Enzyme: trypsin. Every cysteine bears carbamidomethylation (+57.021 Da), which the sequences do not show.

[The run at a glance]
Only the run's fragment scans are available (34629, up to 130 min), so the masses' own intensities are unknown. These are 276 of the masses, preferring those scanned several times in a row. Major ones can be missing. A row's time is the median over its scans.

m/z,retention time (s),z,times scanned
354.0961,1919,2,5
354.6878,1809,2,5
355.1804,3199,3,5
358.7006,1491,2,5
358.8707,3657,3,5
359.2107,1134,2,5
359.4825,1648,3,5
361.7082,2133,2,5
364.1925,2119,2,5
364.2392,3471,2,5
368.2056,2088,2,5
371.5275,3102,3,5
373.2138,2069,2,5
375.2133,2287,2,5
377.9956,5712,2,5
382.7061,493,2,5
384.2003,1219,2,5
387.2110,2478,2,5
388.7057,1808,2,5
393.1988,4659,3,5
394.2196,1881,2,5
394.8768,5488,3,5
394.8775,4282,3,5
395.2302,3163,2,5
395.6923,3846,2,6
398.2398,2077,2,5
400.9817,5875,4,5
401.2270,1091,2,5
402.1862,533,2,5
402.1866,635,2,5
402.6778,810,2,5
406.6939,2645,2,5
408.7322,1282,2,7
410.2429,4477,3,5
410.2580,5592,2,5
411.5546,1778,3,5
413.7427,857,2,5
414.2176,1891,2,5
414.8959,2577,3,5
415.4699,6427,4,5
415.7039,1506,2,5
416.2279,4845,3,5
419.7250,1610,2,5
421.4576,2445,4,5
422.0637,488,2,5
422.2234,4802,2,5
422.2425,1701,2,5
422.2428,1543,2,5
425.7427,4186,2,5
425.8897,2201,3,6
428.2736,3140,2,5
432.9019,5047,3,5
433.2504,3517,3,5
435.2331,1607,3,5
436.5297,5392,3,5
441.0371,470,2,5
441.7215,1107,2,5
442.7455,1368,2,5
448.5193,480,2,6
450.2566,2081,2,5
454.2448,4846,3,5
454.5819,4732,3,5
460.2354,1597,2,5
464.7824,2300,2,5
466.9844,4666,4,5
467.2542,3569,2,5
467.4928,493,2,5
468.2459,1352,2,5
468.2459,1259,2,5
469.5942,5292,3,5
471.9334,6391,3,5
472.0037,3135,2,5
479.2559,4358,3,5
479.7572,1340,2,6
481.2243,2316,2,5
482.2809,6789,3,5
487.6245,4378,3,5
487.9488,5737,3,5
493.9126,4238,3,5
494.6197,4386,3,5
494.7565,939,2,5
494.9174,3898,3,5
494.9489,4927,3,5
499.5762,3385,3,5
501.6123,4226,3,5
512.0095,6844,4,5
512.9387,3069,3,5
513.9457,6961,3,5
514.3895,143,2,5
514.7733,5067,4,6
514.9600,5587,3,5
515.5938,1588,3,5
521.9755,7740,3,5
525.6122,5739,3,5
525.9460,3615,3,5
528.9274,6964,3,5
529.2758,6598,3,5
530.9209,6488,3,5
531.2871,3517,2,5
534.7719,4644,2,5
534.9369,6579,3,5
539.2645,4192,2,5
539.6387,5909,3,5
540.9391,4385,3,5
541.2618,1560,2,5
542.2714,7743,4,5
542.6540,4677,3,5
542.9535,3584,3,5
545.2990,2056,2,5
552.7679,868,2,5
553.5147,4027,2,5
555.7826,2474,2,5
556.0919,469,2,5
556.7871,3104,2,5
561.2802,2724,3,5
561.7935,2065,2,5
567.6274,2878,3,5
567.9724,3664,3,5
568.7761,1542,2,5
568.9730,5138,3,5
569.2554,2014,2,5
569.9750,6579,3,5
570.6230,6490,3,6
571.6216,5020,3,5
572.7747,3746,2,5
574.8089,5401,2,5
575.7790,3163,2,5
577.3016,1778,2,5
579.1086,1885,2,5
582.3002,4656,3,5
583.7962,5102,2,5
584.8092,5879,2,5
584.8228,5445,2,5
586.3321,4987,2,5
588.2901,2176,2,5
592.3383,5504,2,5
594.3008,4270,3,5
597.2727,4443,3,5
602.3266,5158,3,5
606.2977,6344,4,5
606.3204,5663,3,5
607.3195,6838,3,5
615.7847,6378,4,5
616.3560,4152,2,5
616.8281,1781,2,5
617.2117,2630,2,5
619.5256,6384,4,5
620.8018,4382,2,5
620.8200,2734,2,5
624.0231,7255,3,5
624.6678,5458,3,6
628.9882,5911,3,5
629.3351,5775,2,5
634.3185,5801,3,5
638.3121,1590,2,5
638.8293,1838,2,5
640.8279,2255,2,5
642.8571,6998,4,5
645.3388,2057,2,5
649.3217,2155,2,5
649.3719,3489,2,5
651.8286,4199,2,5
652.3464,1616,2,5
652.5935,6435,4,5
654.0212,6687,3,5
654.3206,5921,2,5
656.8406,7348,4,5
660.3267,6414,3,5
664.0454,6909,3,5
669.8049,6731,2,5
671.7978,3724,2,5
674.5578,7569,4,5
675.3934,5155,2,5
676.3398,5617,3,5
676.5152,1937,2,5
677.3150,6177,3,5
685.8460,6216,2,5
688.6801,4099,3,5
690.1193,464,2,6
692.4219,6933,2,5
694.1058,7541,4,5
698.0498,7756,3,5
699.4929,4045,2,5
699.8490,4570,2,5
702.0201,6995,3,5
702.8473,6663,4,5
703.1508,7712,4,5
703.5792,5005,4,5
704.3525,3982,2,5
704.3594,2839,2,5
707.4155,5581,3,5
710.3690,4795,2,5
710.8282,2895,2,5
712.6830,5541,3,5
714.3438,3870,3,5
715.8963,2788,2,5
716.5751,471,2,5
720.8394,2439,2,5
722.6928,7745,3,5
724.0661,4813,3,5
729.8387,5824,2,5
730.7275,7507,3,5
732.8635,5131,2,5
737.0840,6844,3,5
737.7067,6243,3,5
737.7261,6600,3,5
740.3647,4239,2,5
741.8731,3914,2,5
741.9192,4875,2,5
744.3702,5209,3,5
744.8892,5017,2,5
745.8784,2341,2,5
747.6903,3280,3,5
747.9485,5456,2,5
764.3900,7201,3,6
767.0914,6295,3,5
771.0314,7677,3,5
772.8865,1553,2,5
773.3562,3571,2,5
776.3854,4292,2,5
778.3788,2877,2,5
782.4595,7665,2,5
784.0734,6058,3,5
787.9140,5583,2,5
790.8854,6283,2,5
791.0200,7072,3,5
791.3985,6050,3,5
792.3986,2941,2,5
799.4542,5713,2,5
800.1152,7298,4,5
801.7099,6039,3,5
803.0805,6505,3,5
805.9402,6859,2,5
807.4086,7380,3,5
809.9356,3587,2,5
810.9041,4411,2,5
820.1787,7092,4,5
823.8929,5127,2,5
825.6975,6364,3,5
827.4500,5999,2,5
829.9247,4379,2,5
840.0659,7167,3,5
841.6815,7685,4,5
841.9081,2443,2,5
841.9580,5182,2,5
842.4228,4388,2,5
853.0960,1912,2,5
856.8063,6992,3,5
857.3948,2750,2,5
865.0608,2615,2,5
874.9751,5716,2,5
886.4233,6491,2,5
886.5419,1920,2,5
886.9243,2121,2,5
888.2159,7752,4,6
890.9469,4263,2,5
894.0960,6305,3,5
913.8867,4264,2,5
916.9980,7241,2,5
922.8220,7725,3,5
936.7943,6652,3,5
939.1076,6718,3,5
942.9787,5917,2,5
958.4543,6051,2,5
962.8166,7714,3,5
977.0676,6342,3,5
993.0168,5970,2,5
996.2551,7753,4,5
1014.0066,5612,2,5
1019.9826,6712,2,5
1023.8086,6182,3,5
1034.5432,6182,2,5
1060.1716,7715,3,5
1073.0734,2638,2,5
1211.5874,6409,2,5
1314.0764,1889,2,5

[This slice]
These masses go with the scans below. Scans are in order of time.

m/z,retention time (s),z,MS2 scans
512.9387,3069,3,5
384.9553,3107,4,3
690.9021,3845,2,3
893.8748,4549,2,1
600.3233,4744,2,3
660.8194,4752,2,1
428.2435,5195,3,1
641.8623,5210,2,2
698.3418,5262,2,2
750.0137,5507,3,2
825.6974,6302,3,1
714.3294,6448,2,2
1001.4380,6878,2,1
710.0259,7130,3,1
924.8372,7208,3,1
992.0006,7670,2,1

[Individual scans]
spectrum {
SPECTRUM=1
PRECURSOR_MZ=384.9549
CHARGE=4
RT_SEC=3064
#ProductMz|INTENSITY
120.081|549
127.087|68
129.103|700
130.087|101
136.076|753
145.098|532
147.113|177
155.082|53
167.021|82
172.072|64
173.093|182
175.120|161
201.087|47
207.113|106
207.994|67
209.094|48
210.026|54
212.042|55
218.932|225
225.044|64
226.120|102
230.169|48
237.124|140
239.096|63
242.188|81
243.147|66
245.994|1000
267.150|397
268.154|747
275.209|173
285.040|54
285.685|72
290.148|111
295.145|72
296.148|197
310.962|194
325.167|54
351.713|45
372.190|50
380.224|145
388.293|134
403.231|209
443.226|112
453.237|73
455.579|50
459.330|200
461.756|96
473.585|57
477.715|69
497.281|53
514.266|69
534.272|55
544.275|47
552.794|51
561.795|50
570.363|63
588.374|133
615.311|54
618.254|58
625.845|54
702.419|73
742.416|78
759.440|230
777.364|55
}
Marked peaks: y1 (147.113), y2 (275.209), y3 (388.293), y4 (459.330), y4++ (230.169), y5 (588.374), y6 (702.419), y6++ (351.713), y7 (759.440), y7++ (380.224), y8++ (461.756), y10++ (561.795), y11++ (625.845), y12+++ (455.579), b2 (173.093), b5 (544.275), b6 (615.311), y1-H2O (129.103), y1-NH3 (130.087), y5-H2O (570.363), y5-H2O++ (285.685), y7-NH3 (742.416), y8-NH3++ (453.237), y10-H2O++ (552.794), b2-H2O (155.082), a2 (145.098), internal NKE (372.190), internal ANKE (443.226), imm. Y (136.076)
Putative peptide: TANKEAYGNEALKK, probability 99%

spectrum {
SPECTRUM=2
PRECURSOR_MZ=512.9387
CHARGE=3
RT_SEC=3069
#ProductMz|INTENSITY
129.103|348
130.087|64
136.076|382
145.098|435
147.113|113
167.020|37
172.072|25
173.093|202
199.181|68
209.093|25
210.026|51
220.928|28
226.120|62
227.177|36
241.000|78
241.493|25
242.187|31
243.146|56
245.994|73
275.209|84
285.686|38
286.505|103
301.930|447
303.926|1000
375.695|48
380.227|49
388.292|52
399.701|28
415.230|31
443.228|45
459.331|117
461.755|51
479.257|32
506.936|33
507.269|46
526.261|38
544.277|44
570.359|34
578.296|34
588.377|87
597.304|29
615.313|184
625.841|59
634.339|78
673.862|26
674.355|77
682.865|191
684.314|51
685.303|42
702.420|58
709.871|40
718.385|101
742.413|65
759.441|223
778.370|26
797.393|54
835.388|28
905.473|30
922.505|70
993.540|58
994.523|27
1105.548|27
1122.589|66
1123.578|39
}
The same neutral mass as scan 1, at another charge and at about the same time. Shared peaks include scan 1's y3, y4, y5, y6, y7, y7++, y8++ and y11++.
Marked peaks: y1 (147.113), y2 (275.209), y3 (388.292), y4 (459.331), y5 (588.377), y6 (702.420), y7 (759.441), y7++ (380.227), y8 (922.505), y8++ (461.755), y9 (993.540), y10 (1122.589), y11++ (625.841), y12++ (682.865), y13++ (718.385), y13+++ (479.257), b2 (173.093), b4 (415.230), b5 (544.277), b6 (615.313), b7 (778.370), y1-H2O (129.103), y1-NH3 (130.087), y5-H2O (570.359), y5-H2O++ (285.686), y7-NH3 (742.413), y8-NH3 (905.473), y10-NH3 (1105.548), y12-H2O++ (673.862), y12-NH3++ (674.355), y13-NH3++ (709.871), b5-H2O (526.261), b6-H2O (597.304), a2 (145.098), precursor-H2O+++ (506.936), precursor-NH3+++ (507.269), internal GN (172.072), internal LK (242.187), internal NK (243.146), internal ANKE (443.228), imm. Y (136.076)
Putative peptide: TANKEAYGNEALKK, probability 99%

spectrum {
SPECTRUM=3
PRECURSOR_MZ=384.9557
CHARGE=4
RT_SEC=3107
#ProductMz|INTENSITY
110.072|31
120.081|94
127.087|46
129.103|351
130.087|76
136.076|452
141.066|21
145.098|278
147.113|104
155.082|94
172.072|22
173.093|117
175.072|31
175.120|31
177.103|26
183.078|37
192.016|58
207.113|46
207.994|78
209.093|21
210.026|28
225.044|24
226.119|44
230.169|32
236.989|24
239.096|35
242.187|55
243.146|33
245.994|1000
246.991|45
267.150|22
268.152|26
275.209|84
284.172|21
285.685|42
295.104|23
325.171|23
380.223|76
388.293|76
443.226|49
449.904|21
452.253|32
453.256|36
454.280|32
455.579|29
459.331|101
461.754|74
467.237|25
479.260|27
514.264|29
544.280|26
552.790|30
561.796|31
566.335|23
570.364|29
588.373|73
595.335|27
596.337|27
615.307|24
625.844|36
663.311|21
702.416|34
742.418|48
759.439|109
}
Same neutral mass as scan 2, at another charge. The peaks in common include that scan's y4, y5, y6, y7, y7++, y8++, y11++ and y13+++.
Marked peaks: y1 (147.113), y2 (275.209), y3 (388.293), y4 (459.331), y4++ (230.169), y5 (588.373), y6 (702.416), y7 (759.439), y7++ (380.223), y8++ (461.754), y10++ (561.796), y11++ (625.844), y12+++ (455.579), y13+++ (479.260), b2 (173.093), b5 (544.280), b6 (615.307), y1-H2O (129.103), y1-NH3 (130.087), y5-H2O (570.364), y5-H2O++ (285.685), y7-NH3 (742.418), y10-H2O++ (552.790), b2-H2O (155.082), a2 (145.098), internal GN (172.072), internal LK (242.187), internal NK (243.146), internal ANKE (443.226), imm. Y (136.076)
Putative peptide: TANKEAYGNEALKK, probability 99%

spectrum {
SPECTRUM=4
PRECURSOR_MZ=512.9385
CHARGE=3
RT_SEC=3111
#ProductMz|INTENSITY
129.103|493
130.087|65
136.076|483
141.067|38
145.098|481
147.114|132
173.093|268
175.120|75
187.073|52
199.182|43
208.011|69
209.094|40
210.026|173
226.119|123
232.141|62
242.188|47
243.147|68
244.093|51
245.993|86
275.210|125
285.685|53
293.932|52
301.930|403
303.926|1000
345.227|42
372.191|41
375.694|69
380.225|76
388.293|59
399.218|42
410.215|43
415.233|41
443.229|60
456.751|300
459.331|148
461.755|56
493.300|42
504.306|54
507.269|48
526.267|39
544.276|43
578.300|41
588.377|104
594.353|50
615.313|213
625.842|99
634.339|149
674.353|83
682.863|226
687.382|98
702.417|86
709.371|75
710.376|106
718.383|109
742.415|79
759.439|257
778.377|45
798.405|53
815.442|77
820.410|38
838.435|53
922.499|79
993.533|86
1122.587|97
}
Same neutral mass as scan 3, at another charge and at about the same time. The peaks in common include scan 3's y3, y4, y5, y6, y7, y7++, y8++ and y11++.
Marked peaks: y1 (147.114), y2 (275.210), y3 (388.293), y4 (459.331), y5 (588.377), y6 (702.417), y7 (759.439), y7++ (380.225), y8 (922.499), y8++ (461.755), y9 (993.533), y10 (1122.587), y11++ (625.842), y12++ (682.863), y13++ (718.383), b2 (173.093), b4 (415.233), b5 (544.276), b6 (615.313), b7 (778.377), y1-H2O (129.103), y1-NH3 (130.087), y5-H2O++ (285.685), y7-NH3 (742.415), y12-NH3++ (674.353), y13-H2O++ (709.371), b5-H2O (526.267), a2 (145.098), precursor-NH3+++ (507.269), internal LK (242.188), internal NK (243.147), internal NE (244.093), internal NKE (372.191), internal ANKE (443.229), imm. Y (136.076)
Putative peptide: TANKEAYGNEALKK, probability 99%

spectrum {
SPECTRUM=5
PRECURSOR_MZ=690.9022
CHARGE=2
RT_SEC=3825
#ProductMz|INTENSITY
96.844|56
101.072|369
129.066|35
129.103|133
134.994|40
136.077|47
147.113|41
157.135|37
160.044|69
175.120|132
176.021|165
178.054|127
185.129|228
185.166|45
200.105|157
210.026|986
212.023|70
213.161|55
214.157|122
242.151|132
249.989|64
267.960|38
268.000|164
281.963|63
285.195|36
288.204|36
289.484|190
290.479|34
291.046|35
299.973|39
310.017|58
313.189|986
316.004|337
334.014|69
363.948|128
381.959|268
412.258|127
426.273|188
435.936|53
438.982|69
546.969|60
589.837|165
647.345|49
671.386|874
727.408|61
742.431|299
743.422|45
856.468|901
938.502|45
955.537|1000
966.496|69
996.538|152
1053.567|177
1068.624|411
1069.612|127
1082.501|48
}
Marked peaks: y1 (175.120), y7 (671.386), y8 (742.431), y9 (856.468), y10 (955.537), y11 (1068.624), b2 (185.129), b3 (313.189), b4 (426.273), y10-NH3 (938.502), y12-H2O++ (589.837), a2 (157.135), a3 (285.195), internal IV-CO (185.166), internal AQ (200.105), internal IV (213.161), internal QI-CO (214.157), internal QI (242.151), internal AQIV (412.258), imm. Q (101.072)
Putative peptide: IAQIVNAPAASVAR, probability 99%

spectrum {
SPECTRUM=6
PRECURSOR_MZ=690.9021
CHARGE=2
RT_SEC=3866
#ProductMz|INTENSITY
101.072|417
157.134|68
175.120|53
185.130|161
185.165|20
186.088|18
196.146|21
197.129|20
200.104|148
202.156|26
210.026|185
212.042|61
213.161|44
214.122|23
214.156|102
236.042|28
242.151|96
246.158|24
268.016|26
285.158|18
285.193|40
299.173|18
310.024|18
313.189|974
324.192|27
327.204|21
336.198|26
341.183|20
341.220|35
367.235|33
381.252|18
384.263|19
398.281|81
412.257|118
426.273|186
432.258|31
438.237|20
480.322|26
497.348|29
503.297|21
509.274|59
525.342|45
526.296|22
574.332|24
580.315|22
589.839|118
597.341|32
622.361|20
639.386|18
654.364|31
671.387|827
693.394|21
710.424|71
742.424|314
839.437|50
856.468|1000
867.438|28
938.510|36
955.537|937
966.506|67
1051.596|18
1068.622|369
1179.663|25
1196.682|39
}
The same precursor as scan 5. Recurring here: that scan's b3, b4, y1, y7, y8, y9, y10 and y11.
Marked peaks: y1 (175.120), y2 (246.158), y4 (432.258), y5 (503.297), y6 (574.332), y7 (671.387), y7++ (336.198), y8 (742.424), y9 (856.468), y10 (955.537), y11 (1068.622), y12 (1196.682), b2 (185.130), b3 (313.189), b4 (426.273), b5 (525.342), b6 (639.386), b7 (710.424), y7-NH3 (654.364), y9-NH3 (839.437), y10-NH3 (938.510), y11-NH3 (1051.596), y11-NH3++ (526.296), y12-NH3 (1179.663), y12-H2O++ (589.839), b6-NH3 (622.361), b7-NH3 (693.394), a2 (157.134), a3 (285.193), a4 (398.281), a5 (497.348), internal IV-CO (185.165), internal NA (186.088), internal AQ (200.104), internal IV (213.161), internal VN (214.122), internal QI-CO (214.156), internal QI (242.151), internal VNA (285.158), internal IVN (327.204), internal QIV (341.220), internal AQIV (412.257), imm. Q (101.072)
Putative peptide: IAQIVNAPAASVAR, probability 99%

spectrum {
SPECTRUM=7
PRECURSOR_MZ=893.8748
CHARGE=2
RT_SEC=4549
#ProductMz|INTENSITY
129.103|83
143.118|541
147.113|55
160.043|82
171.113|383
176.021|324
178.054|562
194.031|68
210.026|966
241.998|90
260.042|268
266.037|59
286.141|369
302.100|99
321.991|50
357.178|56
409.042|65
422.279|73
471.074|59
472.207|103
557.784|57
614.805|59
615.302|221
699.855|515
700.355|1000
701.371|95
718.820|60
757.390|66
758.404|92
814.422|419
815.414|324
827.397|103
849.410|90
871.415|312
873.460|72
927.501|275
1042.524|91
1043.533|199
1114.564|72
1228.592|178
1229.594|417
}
Marked peaks: none
Putative peptide: no reliable match

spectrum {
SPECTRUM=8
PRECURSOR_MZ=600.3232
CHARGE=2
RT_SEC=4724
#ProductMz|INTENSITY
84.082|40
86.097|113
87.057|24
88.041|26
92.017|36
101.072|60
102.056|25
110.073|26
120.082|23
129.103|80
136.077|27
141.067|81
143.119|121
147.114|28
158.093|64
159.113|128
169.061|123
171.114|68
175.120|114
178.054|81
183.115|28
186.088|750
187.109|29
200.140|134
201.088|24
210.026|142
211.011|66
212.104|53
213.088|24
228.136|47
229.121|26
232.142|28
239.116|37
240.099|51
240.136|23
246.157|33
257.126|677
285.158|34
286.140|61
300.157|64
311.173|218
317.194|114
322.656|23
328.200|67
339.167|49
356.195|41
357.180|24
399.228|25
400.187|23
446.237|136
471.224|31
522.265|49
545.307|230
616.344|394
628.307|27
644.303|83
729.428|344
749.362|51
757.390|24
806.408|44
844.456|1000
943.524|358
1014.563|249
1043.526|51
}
Marked peaks: y1 (175.120), y2 (246.157), y3 (317.194), y4 (446.237), y5 (545.307), y6 (616.344), y7 (729.428), y8 (844.456), y9 (943.524), y10 (1014.563), b2 (186.088), b3 (257.126), b4 (356.195), b5 (471.224), b2-NH3 (169.061), b3-H2O (239.116), b3-NH3 (240.099), b4-NH3 (339.167), a2 (158.093), a4 (328.200), internal AV-CO (143.119), internal AV (171.114), internal EA (201.088), internal DL (229.121), internal NAV (285.158), internal AVD (286.140), internal DLA (300.157), internal AVDL (399.228), internal NAVD (400.187), imm. L/I (86.097), imm. N (87.057), imm. D (88.041), imm. E (102.056)
Putative peptide: ANAVDLAVEAAR, probability 99%

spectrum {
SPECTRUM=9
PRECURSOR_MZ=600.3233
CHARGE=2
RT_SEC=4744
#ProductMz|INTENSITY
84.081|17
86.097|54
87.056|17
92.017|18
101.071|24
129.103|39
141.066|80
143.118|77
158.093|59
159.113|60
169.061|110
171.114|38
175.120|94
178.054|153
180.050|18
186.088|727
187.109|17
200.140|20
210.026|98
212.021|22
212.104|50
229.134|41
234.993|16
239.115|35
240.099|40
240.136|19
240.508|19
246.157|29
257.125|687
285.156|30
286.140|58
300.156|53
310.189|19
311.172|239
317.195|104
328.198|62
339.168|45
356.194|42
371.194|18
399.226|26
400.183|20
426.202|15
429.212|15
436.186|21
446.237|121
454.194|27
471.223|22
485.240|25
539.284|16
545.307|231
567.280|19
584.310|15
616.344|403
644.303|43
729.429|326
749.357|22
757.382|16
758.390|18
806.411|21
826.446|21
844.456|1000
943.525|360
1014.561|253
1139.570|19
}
Same precursor as scan 8 and at about the same time. The peaks in common include that scan's y3, y4, y5, y6, y7, y8, y9 and y10.
Marked peaks: y1 (175.120), y2 (246.157), y3 (317.195), y4 (446.237), y5 (545.307), y6 (616.344), y7 (729.429), y8 (844.456), y9 (943.525), y10 (1014.561), b2 (186.088), b3 (257.125), b4 (356.194), b5 (471.223), b6 (584.310), y4-NH3 (429.212), y8-H2O (826.446), b2-NH3 (169.061), b3-H2O (239.115), b3-NH3 (240.099), b4-NH3 (339.168), b5-NH3 (454.194), b6-NH3 (567.280), a2 (158.093), a3 (229.134), a4 (328.198), internal AV-CO (143.118), internal AV (171.114), internal NAV (285.156), internal AVD (286.140), internal DLA (300.156), internal AVEA (371.194), internal AVDL (399.226), internal NAVD (400.183), imm. L/I (86.097), imm. N (87.056)
Putative peptide: ANAVDLAVEAAR, probability 99%

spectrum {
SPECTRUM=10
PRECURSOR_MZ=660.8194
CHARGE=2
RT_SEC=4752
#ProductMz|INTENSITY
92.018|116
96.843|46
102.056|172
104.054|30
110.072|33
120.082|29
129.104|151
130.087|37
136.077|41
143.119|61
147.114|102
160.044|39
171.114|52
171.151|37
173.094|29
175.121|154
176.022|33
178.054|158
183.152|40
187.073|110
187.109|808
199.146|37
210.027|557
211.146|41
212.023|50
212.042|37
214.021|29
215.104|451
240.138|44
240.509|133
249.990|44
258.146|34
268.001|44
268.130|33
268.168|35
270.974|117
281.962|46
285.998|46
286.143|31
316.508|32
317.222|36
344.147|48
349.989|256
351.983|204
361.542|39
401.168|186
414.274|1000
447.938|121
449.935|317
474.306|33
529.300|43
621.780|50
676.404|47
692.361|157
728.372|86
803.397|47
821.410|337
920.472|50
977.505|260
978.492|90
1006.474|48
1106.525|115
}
Marked peaks: y1 (147.114), y3 (317.222), y4 (414.274), y5 (529.300), y6 (692.361), y7 (821.410), y8 (920.472), y9 (977.505), b2 (215.104), b3 (344.147), b4 (401.168), y1-H2O (129.104), y1-NH3 (130.087), y7-H2O (803.397), a2 (187.109), internal GI-CO (143.119), internal GI (171.114), internal EG (187.073), internal VEG-H2O (268.130), internal PGI (268.168), internal VEG (286.143), imm. E (102.056), imm. Y (136.077)
Putative peptide: DVEGVEYDPGIK, probability 99%

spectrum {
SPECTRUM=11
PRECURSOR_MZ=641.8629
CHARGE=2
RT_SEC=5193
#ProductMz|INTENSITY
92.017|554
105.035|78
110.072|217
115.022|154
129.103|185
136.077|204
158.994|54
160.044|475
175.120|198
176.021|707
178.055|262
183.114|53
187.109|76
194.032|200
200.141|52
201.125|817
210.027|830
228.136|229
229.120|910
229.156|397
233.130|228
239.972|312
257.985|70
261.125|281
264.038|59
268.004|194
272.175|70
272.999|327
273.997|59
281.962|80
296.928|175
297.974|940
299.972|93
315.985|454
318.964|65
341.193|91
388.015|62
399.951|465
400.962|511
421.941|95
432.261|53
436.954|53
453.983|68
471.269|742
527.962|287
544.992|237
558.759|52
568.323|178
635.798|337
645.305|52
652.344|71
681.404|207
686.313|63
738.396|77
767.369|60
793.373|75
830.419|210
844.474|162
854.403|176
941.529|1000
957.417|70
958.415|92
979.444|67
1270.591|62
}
Marked peaks: y3 (341.193), y5 (568.323), y6 (681.404), y7 (844.474), y8 (941.529), y8++ (471.269), b2 (229.120), y1-H2O (129.103), y2-NH3 (187.109), a2 (201.125), internal PYIVQH (738.396), imm. H (110.072), imm. Y (136.077)
Putative peptide: DIIPYIVQHGK, probability 99%

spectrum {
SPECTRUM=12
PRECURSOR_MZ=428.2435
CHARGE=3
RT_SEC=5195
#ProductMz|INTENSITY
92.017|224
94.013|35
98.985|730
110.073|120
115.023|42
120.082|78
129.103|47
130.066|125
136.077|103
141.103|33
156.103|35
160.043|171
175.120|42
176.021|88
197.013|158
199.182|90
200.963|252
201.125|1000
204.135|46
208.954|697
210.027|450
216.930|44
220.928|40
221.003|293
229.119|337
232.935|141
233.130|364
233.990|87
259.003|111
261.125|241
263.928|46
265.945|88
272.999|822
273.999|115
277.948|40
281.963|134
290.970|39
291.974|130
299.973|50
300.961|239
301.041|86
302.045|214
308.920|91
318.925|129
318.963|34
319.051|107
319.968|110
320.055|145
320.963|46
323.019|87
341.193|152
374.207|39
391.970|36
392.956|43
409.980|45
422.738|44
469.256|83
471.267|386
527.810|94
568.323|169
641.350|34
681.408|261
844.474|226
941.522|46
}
The same neutral mass as scan 11, in a different charge state and at about the same time. The peaks in common include that scan's b2, y3, y5, y6, y7, y8 and y8++.
Marked peaks: y2 (204.135), y3 (341.193), y4 (469.256), y5 (568.323), y6 (681.408), y7 (844.474), y7++ (422.738), y8 (941.522), y8++ (471.267), y9++ (527.810), b2 (229.119), y1-H2O (129.103), a2 (201.125), internal IPY (374.207), imm. H (110.073), imm. Y (136.077)
Putative peptide: DIIPYIVQHGK, probability 99%

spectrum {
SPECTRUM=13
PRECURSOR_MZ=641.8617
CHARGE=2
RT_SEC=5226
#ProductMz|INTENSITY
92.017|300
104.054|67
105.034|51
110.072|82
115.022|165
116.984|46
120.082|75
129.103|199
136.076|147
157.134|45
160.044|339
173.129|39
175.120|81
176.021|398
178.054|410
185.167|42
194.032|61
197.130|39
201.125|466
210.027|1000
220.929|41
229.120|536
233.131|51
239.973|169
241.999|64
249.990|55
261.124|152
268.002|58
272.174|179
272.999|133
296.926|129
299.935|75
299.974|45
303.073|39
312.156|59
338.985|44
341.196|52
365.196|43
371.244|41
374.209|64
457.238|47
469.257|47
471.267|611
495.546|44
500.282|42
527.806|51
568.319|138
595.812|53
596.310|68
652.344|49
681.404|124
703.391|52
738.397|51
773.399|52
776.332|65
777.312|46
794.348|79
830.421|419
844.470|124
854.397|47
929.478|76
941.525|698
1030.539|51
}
Same neutral mass as scan 12, in a different charge state. Shared peaks include scan 12's y3, y4, y5, y6, y7, y8, y8++ and y9++.
Marked peaks: y3 (341.196), y4 (469.257), y5 (568.319), y6 (681.404), y7 (844.470), y8 (941.525), y8++ (471.267), y9++ (527.806), b2 (229.120), y1-H2O (129.103), a2 (201.125), internal VQH (365.196), internal IPY (374.209), internal PYIVQH (738.397), imm. H (110.072), imm. Y (136.076)
Putative peptide: DIIPYIVQHGK, probability 99%

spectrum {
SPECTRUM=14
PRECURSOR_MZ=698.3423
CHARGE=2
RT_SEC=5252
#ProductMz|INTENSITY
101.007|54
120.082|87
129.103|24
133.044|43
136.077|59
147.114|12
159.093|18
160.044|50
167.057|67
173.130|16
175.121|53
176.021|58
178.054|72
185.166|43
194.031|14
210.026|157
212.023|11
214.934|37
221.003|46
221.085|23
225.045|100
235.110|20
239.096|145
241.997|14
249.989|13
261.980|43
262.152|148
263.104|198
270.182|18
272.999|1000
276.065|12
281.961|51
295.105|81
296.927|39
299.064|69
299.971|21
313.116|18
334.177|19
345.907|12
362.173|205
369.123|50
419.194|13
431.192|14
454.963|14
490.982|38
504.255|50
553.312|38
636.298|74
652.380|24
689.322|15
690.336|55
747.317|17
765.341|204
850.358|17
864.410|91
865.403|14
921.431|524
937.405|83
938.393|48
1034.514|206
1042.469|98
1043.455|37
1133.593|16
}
Marked peaks: y1 (175.121), y2 (262.152), y6 (636.298), y7 (765.341), y8 (864.410), y9 (921.431), y10 (1034.514), y11 (1133.593), b2 (263.104), b3 (362.173), y4-NH3 (431.192), a2 (235.110), a3 (334.177), internal VIG (270.182), imm. F (120.082)
Putative peptide: FDVIGVESTADSR, probability 99%
Another precursor seems to contribute: ERPVAVCDDISCWSQNR (3+), giving y4 (504.255), b5 (553.312), b6 (652.380), y5 (690.336), y7 (937.405), b9 (1042.469)

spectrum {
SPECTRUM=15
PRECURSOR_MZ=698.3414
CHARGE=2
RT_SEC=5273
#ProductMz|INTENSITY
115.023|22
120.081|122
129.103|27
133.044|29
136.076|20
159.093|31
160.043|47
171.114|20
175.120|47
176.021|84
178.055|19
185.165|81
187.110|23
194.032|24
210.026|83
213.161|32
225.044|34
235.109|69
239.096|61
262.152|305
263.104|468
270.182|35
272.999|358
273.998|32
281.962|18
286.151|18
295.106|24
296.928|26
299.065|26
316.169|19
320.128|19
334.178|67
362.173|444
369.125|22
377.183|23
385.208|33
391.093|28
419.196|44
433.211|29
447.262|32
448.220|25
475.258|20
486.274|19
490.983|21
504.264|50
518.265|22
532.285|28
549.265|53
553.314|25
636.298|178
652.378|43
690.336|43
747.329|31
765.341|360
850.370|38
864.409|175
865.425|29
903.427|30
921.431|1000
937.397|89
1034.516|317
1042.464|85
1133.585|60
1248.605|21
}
The same precursor as scan 14 and at about the same time. The peaks in common include scan 14's y1, y2, y6, y7, y8, y9, y10 and y11.
Marked peaks: y1 (175.120), y2 (262.152), y3 (377.183), y4 (448.220), y5 (549.265), y6 (636.298), y7 (765.341), y8 (864.409), y9 (921.431), y10 (1034.516), y11 (1133.585), y12 (1248.605), b2 (263.104), b3 (362.173), b4 (475.258), y7-H2O (747.329), y9-H2O (903.427), a2 (235.109), a3 (334.178), a4 (447.262), internal IG (171.114), internal VI-CO (185.165), internal VI (213.161), internal VIG (270.182), internal DVIG (385.208), imm. F (120.081)
Putative peptide: FDVIGVESTADSR, probability 99%
Another precursor seems to contribute: ERPVAVCDDISCWSQNR (3+), giving b2 (286.151), b5 (553.314), b6 (652.378), y5 (690.336), y6 (850.370), y7 (937.397), b9 (1042.464)

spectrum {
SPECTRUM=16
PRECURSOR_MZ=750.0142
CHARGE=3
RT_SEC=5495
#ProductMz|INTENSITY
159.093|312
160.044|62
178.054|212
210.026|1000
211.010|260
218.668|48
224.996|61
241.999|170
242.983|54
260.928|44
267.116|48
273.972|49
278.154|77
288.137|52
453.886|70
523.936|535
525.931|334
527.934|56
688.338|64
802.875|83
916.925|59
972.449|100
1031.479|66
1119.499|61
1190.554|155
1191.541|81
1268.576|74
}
Marked peaks: y2 (278.154), y9 (1119.499), y10 (1190.554), y12++ (688.338), y14++ (802.875), y16++ (916.925), y18++ (1031.479), b2 (288.137), y17-NH3++ (972.449), imm. W (159.093)
Putative peptide: WTQEVNDGKASTDEYFVMK, probability 90%

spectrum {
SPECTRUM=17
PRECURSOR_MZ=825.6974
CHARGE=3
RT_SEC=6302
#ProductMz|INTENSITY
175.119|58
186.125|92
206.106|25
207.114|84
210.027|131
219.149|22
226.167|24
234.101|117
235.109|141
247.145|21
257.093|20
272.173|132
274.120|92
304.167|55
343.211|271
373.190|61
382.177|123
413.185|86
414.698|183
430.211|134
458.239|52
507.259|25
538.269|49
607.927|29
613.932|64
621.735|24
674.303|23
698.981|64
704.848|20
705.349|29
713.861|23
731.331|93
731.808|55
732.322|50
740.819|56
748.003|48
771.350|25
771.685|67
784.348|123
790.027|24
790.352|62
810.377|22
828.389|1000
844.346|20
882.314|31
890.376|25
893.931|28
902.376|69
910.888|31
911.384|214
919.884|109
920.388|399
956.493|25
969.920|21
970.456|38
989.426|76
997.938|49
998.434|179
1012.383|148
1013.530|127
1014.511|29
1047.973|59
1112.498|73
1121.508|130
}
Marked peaks: none
Putative peptide: unknown

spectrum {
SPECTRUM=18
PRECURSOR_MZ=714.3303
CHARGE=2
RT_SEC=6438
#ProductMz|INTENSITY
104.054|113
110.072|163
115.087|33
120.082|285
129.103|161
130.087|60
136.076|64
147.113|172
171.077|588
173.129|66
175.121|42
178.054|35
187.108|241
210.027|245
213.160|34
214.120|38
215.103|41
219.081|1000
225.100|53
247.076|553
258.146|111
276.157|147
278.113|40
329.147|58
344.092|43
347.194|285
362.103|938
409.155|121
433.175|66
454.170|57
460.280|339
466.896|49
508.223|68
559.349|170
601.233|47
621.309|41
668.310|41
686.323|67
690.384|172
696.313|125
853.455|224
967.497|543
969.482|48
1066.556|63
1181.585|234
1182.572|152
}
Marked peaks: y1 (147.113), y2 (276.157), y3 (347.194), y4 (460.280), y5 (559.349), y6 (690.384), y7 (853.455), y8 (967.497), y9 (1066.556), y10 (1181.585), b2 (247.076), b3 (362.103), y1-H2O (129.103), y1-NH3 (130.087), y2-H2O (258.146), b3-H2O (344.092), a2 (219.081), internal DV-CO (187.108), internal VL (213.160), internal VN (214.120), internal DV (215.103), internal NY (278.113), internal DVN (329.147), internal NYM (409.155), internal VNYM (508.223), imm. M (104.054), imm. Y (136.076)
Putative peptide: DMDVNYMVLAEK, probability 99%

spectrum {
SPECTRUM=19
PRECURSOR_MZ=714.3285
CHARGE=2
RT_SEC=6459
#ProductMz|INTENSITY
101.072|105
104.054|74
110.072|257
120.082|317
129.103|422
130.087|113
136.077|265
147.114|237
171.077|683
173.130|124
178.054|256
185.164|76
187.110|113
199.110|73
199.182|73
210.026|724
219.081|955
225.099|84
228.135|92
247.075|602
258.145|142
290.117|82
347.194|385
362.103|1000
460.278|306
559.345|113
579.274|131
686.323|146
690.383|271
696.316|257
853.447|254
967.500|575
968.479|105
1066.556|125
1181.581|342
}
The same precursor as scan 18 and at about the same time. Recurring here: scan 18's y3, y4, y5, y6, y7, y8, y9 and y10.
Marked peaks: y1 (147.114), y3 (347.194), y4 (460.278), y5 (559.345), y6 (690.383), y7 (853.447), y8 (967.500), y9 (1066.556), y10 (1181.581), b2 (247.075), b3 (362.103), y1-H2O (129.103), y1-NH3 (130.087), y2-H2O (258.145), a2 (219.081), imm. M (104.054), imm. Y (136.077)
Putative peptide: DMDVNYMVLAEK, probability 99%

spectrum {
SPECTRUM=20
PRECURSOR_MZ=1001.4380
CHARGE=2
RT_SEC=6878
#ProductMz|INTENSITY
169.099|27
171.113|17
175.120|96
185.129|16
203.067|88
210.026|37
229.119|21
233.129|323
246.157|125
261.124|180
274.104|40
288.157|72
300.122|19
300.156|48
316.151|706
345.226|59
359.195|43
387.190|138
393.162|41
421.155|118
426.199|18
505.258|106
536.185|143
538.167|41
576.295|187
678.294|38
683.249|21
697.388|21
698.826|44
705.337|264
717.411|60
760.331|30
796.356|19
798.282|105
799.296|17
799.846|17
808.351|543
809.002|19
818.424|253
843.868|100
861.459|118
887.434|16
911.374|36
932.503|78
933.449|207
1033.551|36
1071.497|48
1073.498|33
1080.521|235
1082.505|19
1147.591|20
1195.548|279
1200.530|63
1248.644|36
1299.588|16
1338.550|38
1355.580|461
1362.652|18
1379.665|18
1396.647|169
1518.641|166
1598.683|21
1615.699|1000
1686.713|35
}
Marked peaks: y1 (175.120), y2 (246.157), y3 (345.226), y4 (505.258), y5 (576.295), y6 (705.337), y7 (818.424), y8 (933.449), y9 (1080.521), y10 (1195.548), y11 (1355.580), y11++ (678.294), y12 (1518.641), y13 (1615.699), y13++ (808.351), y14++ (843.868), b2 (203.067), b3 (316.151), b4 (387.190), y11-NH3 (1338.550), y13-NH3 (1598.683), y13-NH3++ (799.846), a3 (288.157), a4 (359.195), internal AP (169.099), internal VA (171.113), internal LA (185.129), internal DL (229.119), internal PY-CO (233.129), internal PY (261.124), internal DLA (300.156), internal PYC (421.155), internal PYCD (536.185), internal CDFD (538.167), internal PYCDF (683.249), internal PYCDFD (798.282)
Putative peptide: SDLAPYCDFDIEACVAR, probability 99%

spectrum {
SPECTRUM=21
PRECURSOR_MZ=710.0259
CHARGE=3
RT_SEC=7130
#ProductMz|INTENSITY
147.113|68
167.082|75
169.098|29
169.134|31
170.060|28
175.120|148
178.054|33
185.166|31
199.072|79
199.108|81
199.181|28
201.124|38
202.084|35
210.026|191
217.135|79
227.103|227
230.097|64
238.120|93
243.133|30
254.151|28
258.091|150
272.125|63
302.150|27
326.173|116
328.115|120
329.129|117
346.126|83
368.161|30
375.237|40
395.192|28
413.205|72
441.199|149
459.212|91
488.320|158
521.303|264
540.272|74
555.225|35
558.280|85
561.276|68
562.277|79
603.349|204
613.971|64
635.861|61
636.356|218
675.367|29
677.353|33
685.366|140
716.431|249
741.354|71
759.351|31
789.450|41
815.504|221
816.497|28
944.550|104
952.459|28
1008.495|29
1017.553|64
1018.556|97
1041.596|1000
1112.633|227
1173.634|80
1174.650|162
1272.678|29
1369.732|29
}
Marked peaks: y1 (175.120), y3 (375.237), y4 (488.320), y5 (603.349), y6 (716.431), y7 (815.504), y8 (944.550), y9 (1041.596), y9++ (521.303), y10 (1112.633), y11 (1272.678), y12 (1369.732), y12++ (685.366), b3 (346.126), b4 (459.212), b5 (558.280), b7 (759.351), b2-H2O (199.072), b3-H2O (328.115), b4-H2O (441.199), b5-H2O (540.272), b7-H2O (741.354), internal AP (169.098), internal PE-CO (199.108), internal LS (201.124), internal SN (202.084), internal PE (227.103), internal PC-CO (230.097), internal EL (243.133), internal PC (258.091), internal PEV (326.173), internal PCA (329.129), internal PCAPE (555.225)
Putative peptide: ESELVSNPCAPEVLDILSR, probability 99%

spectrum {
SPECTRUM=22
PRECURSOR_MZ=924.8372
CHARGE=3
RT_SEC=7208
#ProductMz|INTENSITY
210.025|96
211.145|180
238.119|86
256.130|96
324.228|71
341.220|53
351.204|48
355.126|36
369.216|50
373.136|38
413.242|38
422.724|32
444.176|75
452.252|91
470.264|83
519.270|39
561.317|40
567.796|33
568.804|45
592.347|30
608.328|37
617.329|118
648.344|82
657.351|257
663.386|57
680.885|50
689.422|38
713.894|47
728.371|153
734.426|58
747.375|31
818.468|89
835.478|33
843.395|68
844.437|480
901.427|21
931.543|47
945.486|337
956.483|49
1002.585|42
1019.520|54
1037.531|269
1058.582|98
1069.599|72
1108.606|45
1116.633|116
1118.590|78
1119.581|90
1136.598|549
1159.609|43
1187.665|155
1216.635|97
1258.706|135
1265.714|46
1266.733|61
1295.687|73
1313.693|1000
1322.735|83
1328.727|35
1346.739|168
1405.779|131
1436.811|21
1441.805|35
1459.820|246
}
Marked peaks: y5 (561.317), y8 (844.437), y8++ (422.724), y9 (945.486), y11 (1159.609), y12 (1216.635), y13 (1313.693), y13++ (657.351), y14++ (713.894), b5 (592.347), b6 (663.386), b7 (734.426), b8 (835.478), b10 (1037.531), b10++ (519.270), b11 (1136.598), b11++ (568.804), b12++ (617.329), b13 (1346.739), b14 (1459.820), y13-H2O (1295.687), y13-H2O++ (648.344), b10-H2O (1019.520), b11-H2O (1118.590), b12-H2O++ (608.328), b13-H2O (1328.727), b14-H2O (1441.805), a11 (1108.606), internal PL (211.145), internal PGT-H2O (238.119), internal PGT (256.130), internal PLL (324.228), internal LPGT (369.216), internal TITP (413.242), internal PGTIT (470.264)
Putative peptide: ELIVHAATSDVPLLPGTITPGEIMAAR, probability 99%

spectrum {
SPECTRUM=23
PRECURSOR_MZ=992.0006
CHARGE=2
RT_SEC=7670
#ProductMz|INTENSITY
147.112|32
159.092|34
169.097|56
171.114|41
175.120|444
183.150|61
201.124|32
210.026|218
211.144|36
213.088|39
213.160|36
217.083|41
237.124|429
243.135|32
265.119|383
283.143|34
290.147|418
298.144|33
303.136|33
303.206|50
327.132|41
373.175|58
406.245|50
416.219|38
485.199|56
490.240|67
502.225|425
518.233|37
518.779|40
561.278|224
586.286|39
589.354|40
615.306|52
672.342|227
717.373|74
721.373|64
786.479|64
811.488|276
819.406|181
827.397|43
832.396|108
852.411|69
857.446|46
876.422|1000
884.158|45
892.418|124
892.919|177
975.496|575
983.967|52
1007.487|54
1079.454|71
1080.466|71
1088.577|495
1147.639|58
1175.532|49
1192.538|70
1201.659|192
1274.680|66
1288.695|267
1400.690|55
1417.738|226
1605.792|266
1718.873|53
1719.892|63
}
Marked peaks: y1 (175.120), y2 (290.147), y4 (502.225), y5 (615.306), y6 (672.342), y7 (819.406), y8 (876.422), y9 (975.496), y10 (1088.577), y11 (1201.659), y12 (1288.695), y13 (1417.738), y15 (1605.792), y16 (1718.873), b2 (265.119), y4-NH3 (485.199), a2 (237.124), internal LG (171.114), internal LP-CO (183.150), internal SL (201.124), internal LP (211.144), internal PD (213.088), internal LV (213.160), internal ES (217.083)
Putative peptide: TYLGMESLLVGFGLPDDR, probability 99%

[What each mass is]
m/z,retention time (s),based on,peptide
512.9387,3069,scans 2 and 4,TANKEAYGNEALKK
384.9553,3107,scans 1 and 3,TANKEAYGNEALKK
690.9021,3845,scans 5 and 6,IAQIVNAPAASVAR
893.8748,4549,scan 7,unassigned
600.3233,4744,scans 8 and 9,ANAVDLAVEAAR
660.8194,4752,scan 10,DVEGVEYDPGIK
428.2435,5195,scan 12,DIIPYIVQHGK
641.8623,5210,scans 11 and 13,DIIPYIVQHGK
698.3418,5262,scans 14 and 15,FDVIGVESTADSR
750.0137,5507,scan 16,WTQEVNDGKASTDEYFVMK
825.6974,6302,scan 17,unassigned
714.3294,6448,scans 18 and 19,DMDVNYMVLAEK
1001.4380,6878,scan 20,SDLAPYCDFDIEACVAR
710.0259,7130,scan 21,ESELVSNPCAPEVLDILSR
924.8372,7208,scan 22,ELIVHAATSDVPLLPGTITPGEIMAAR
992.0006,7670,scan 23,TYLGMESLLVGFGLPDDR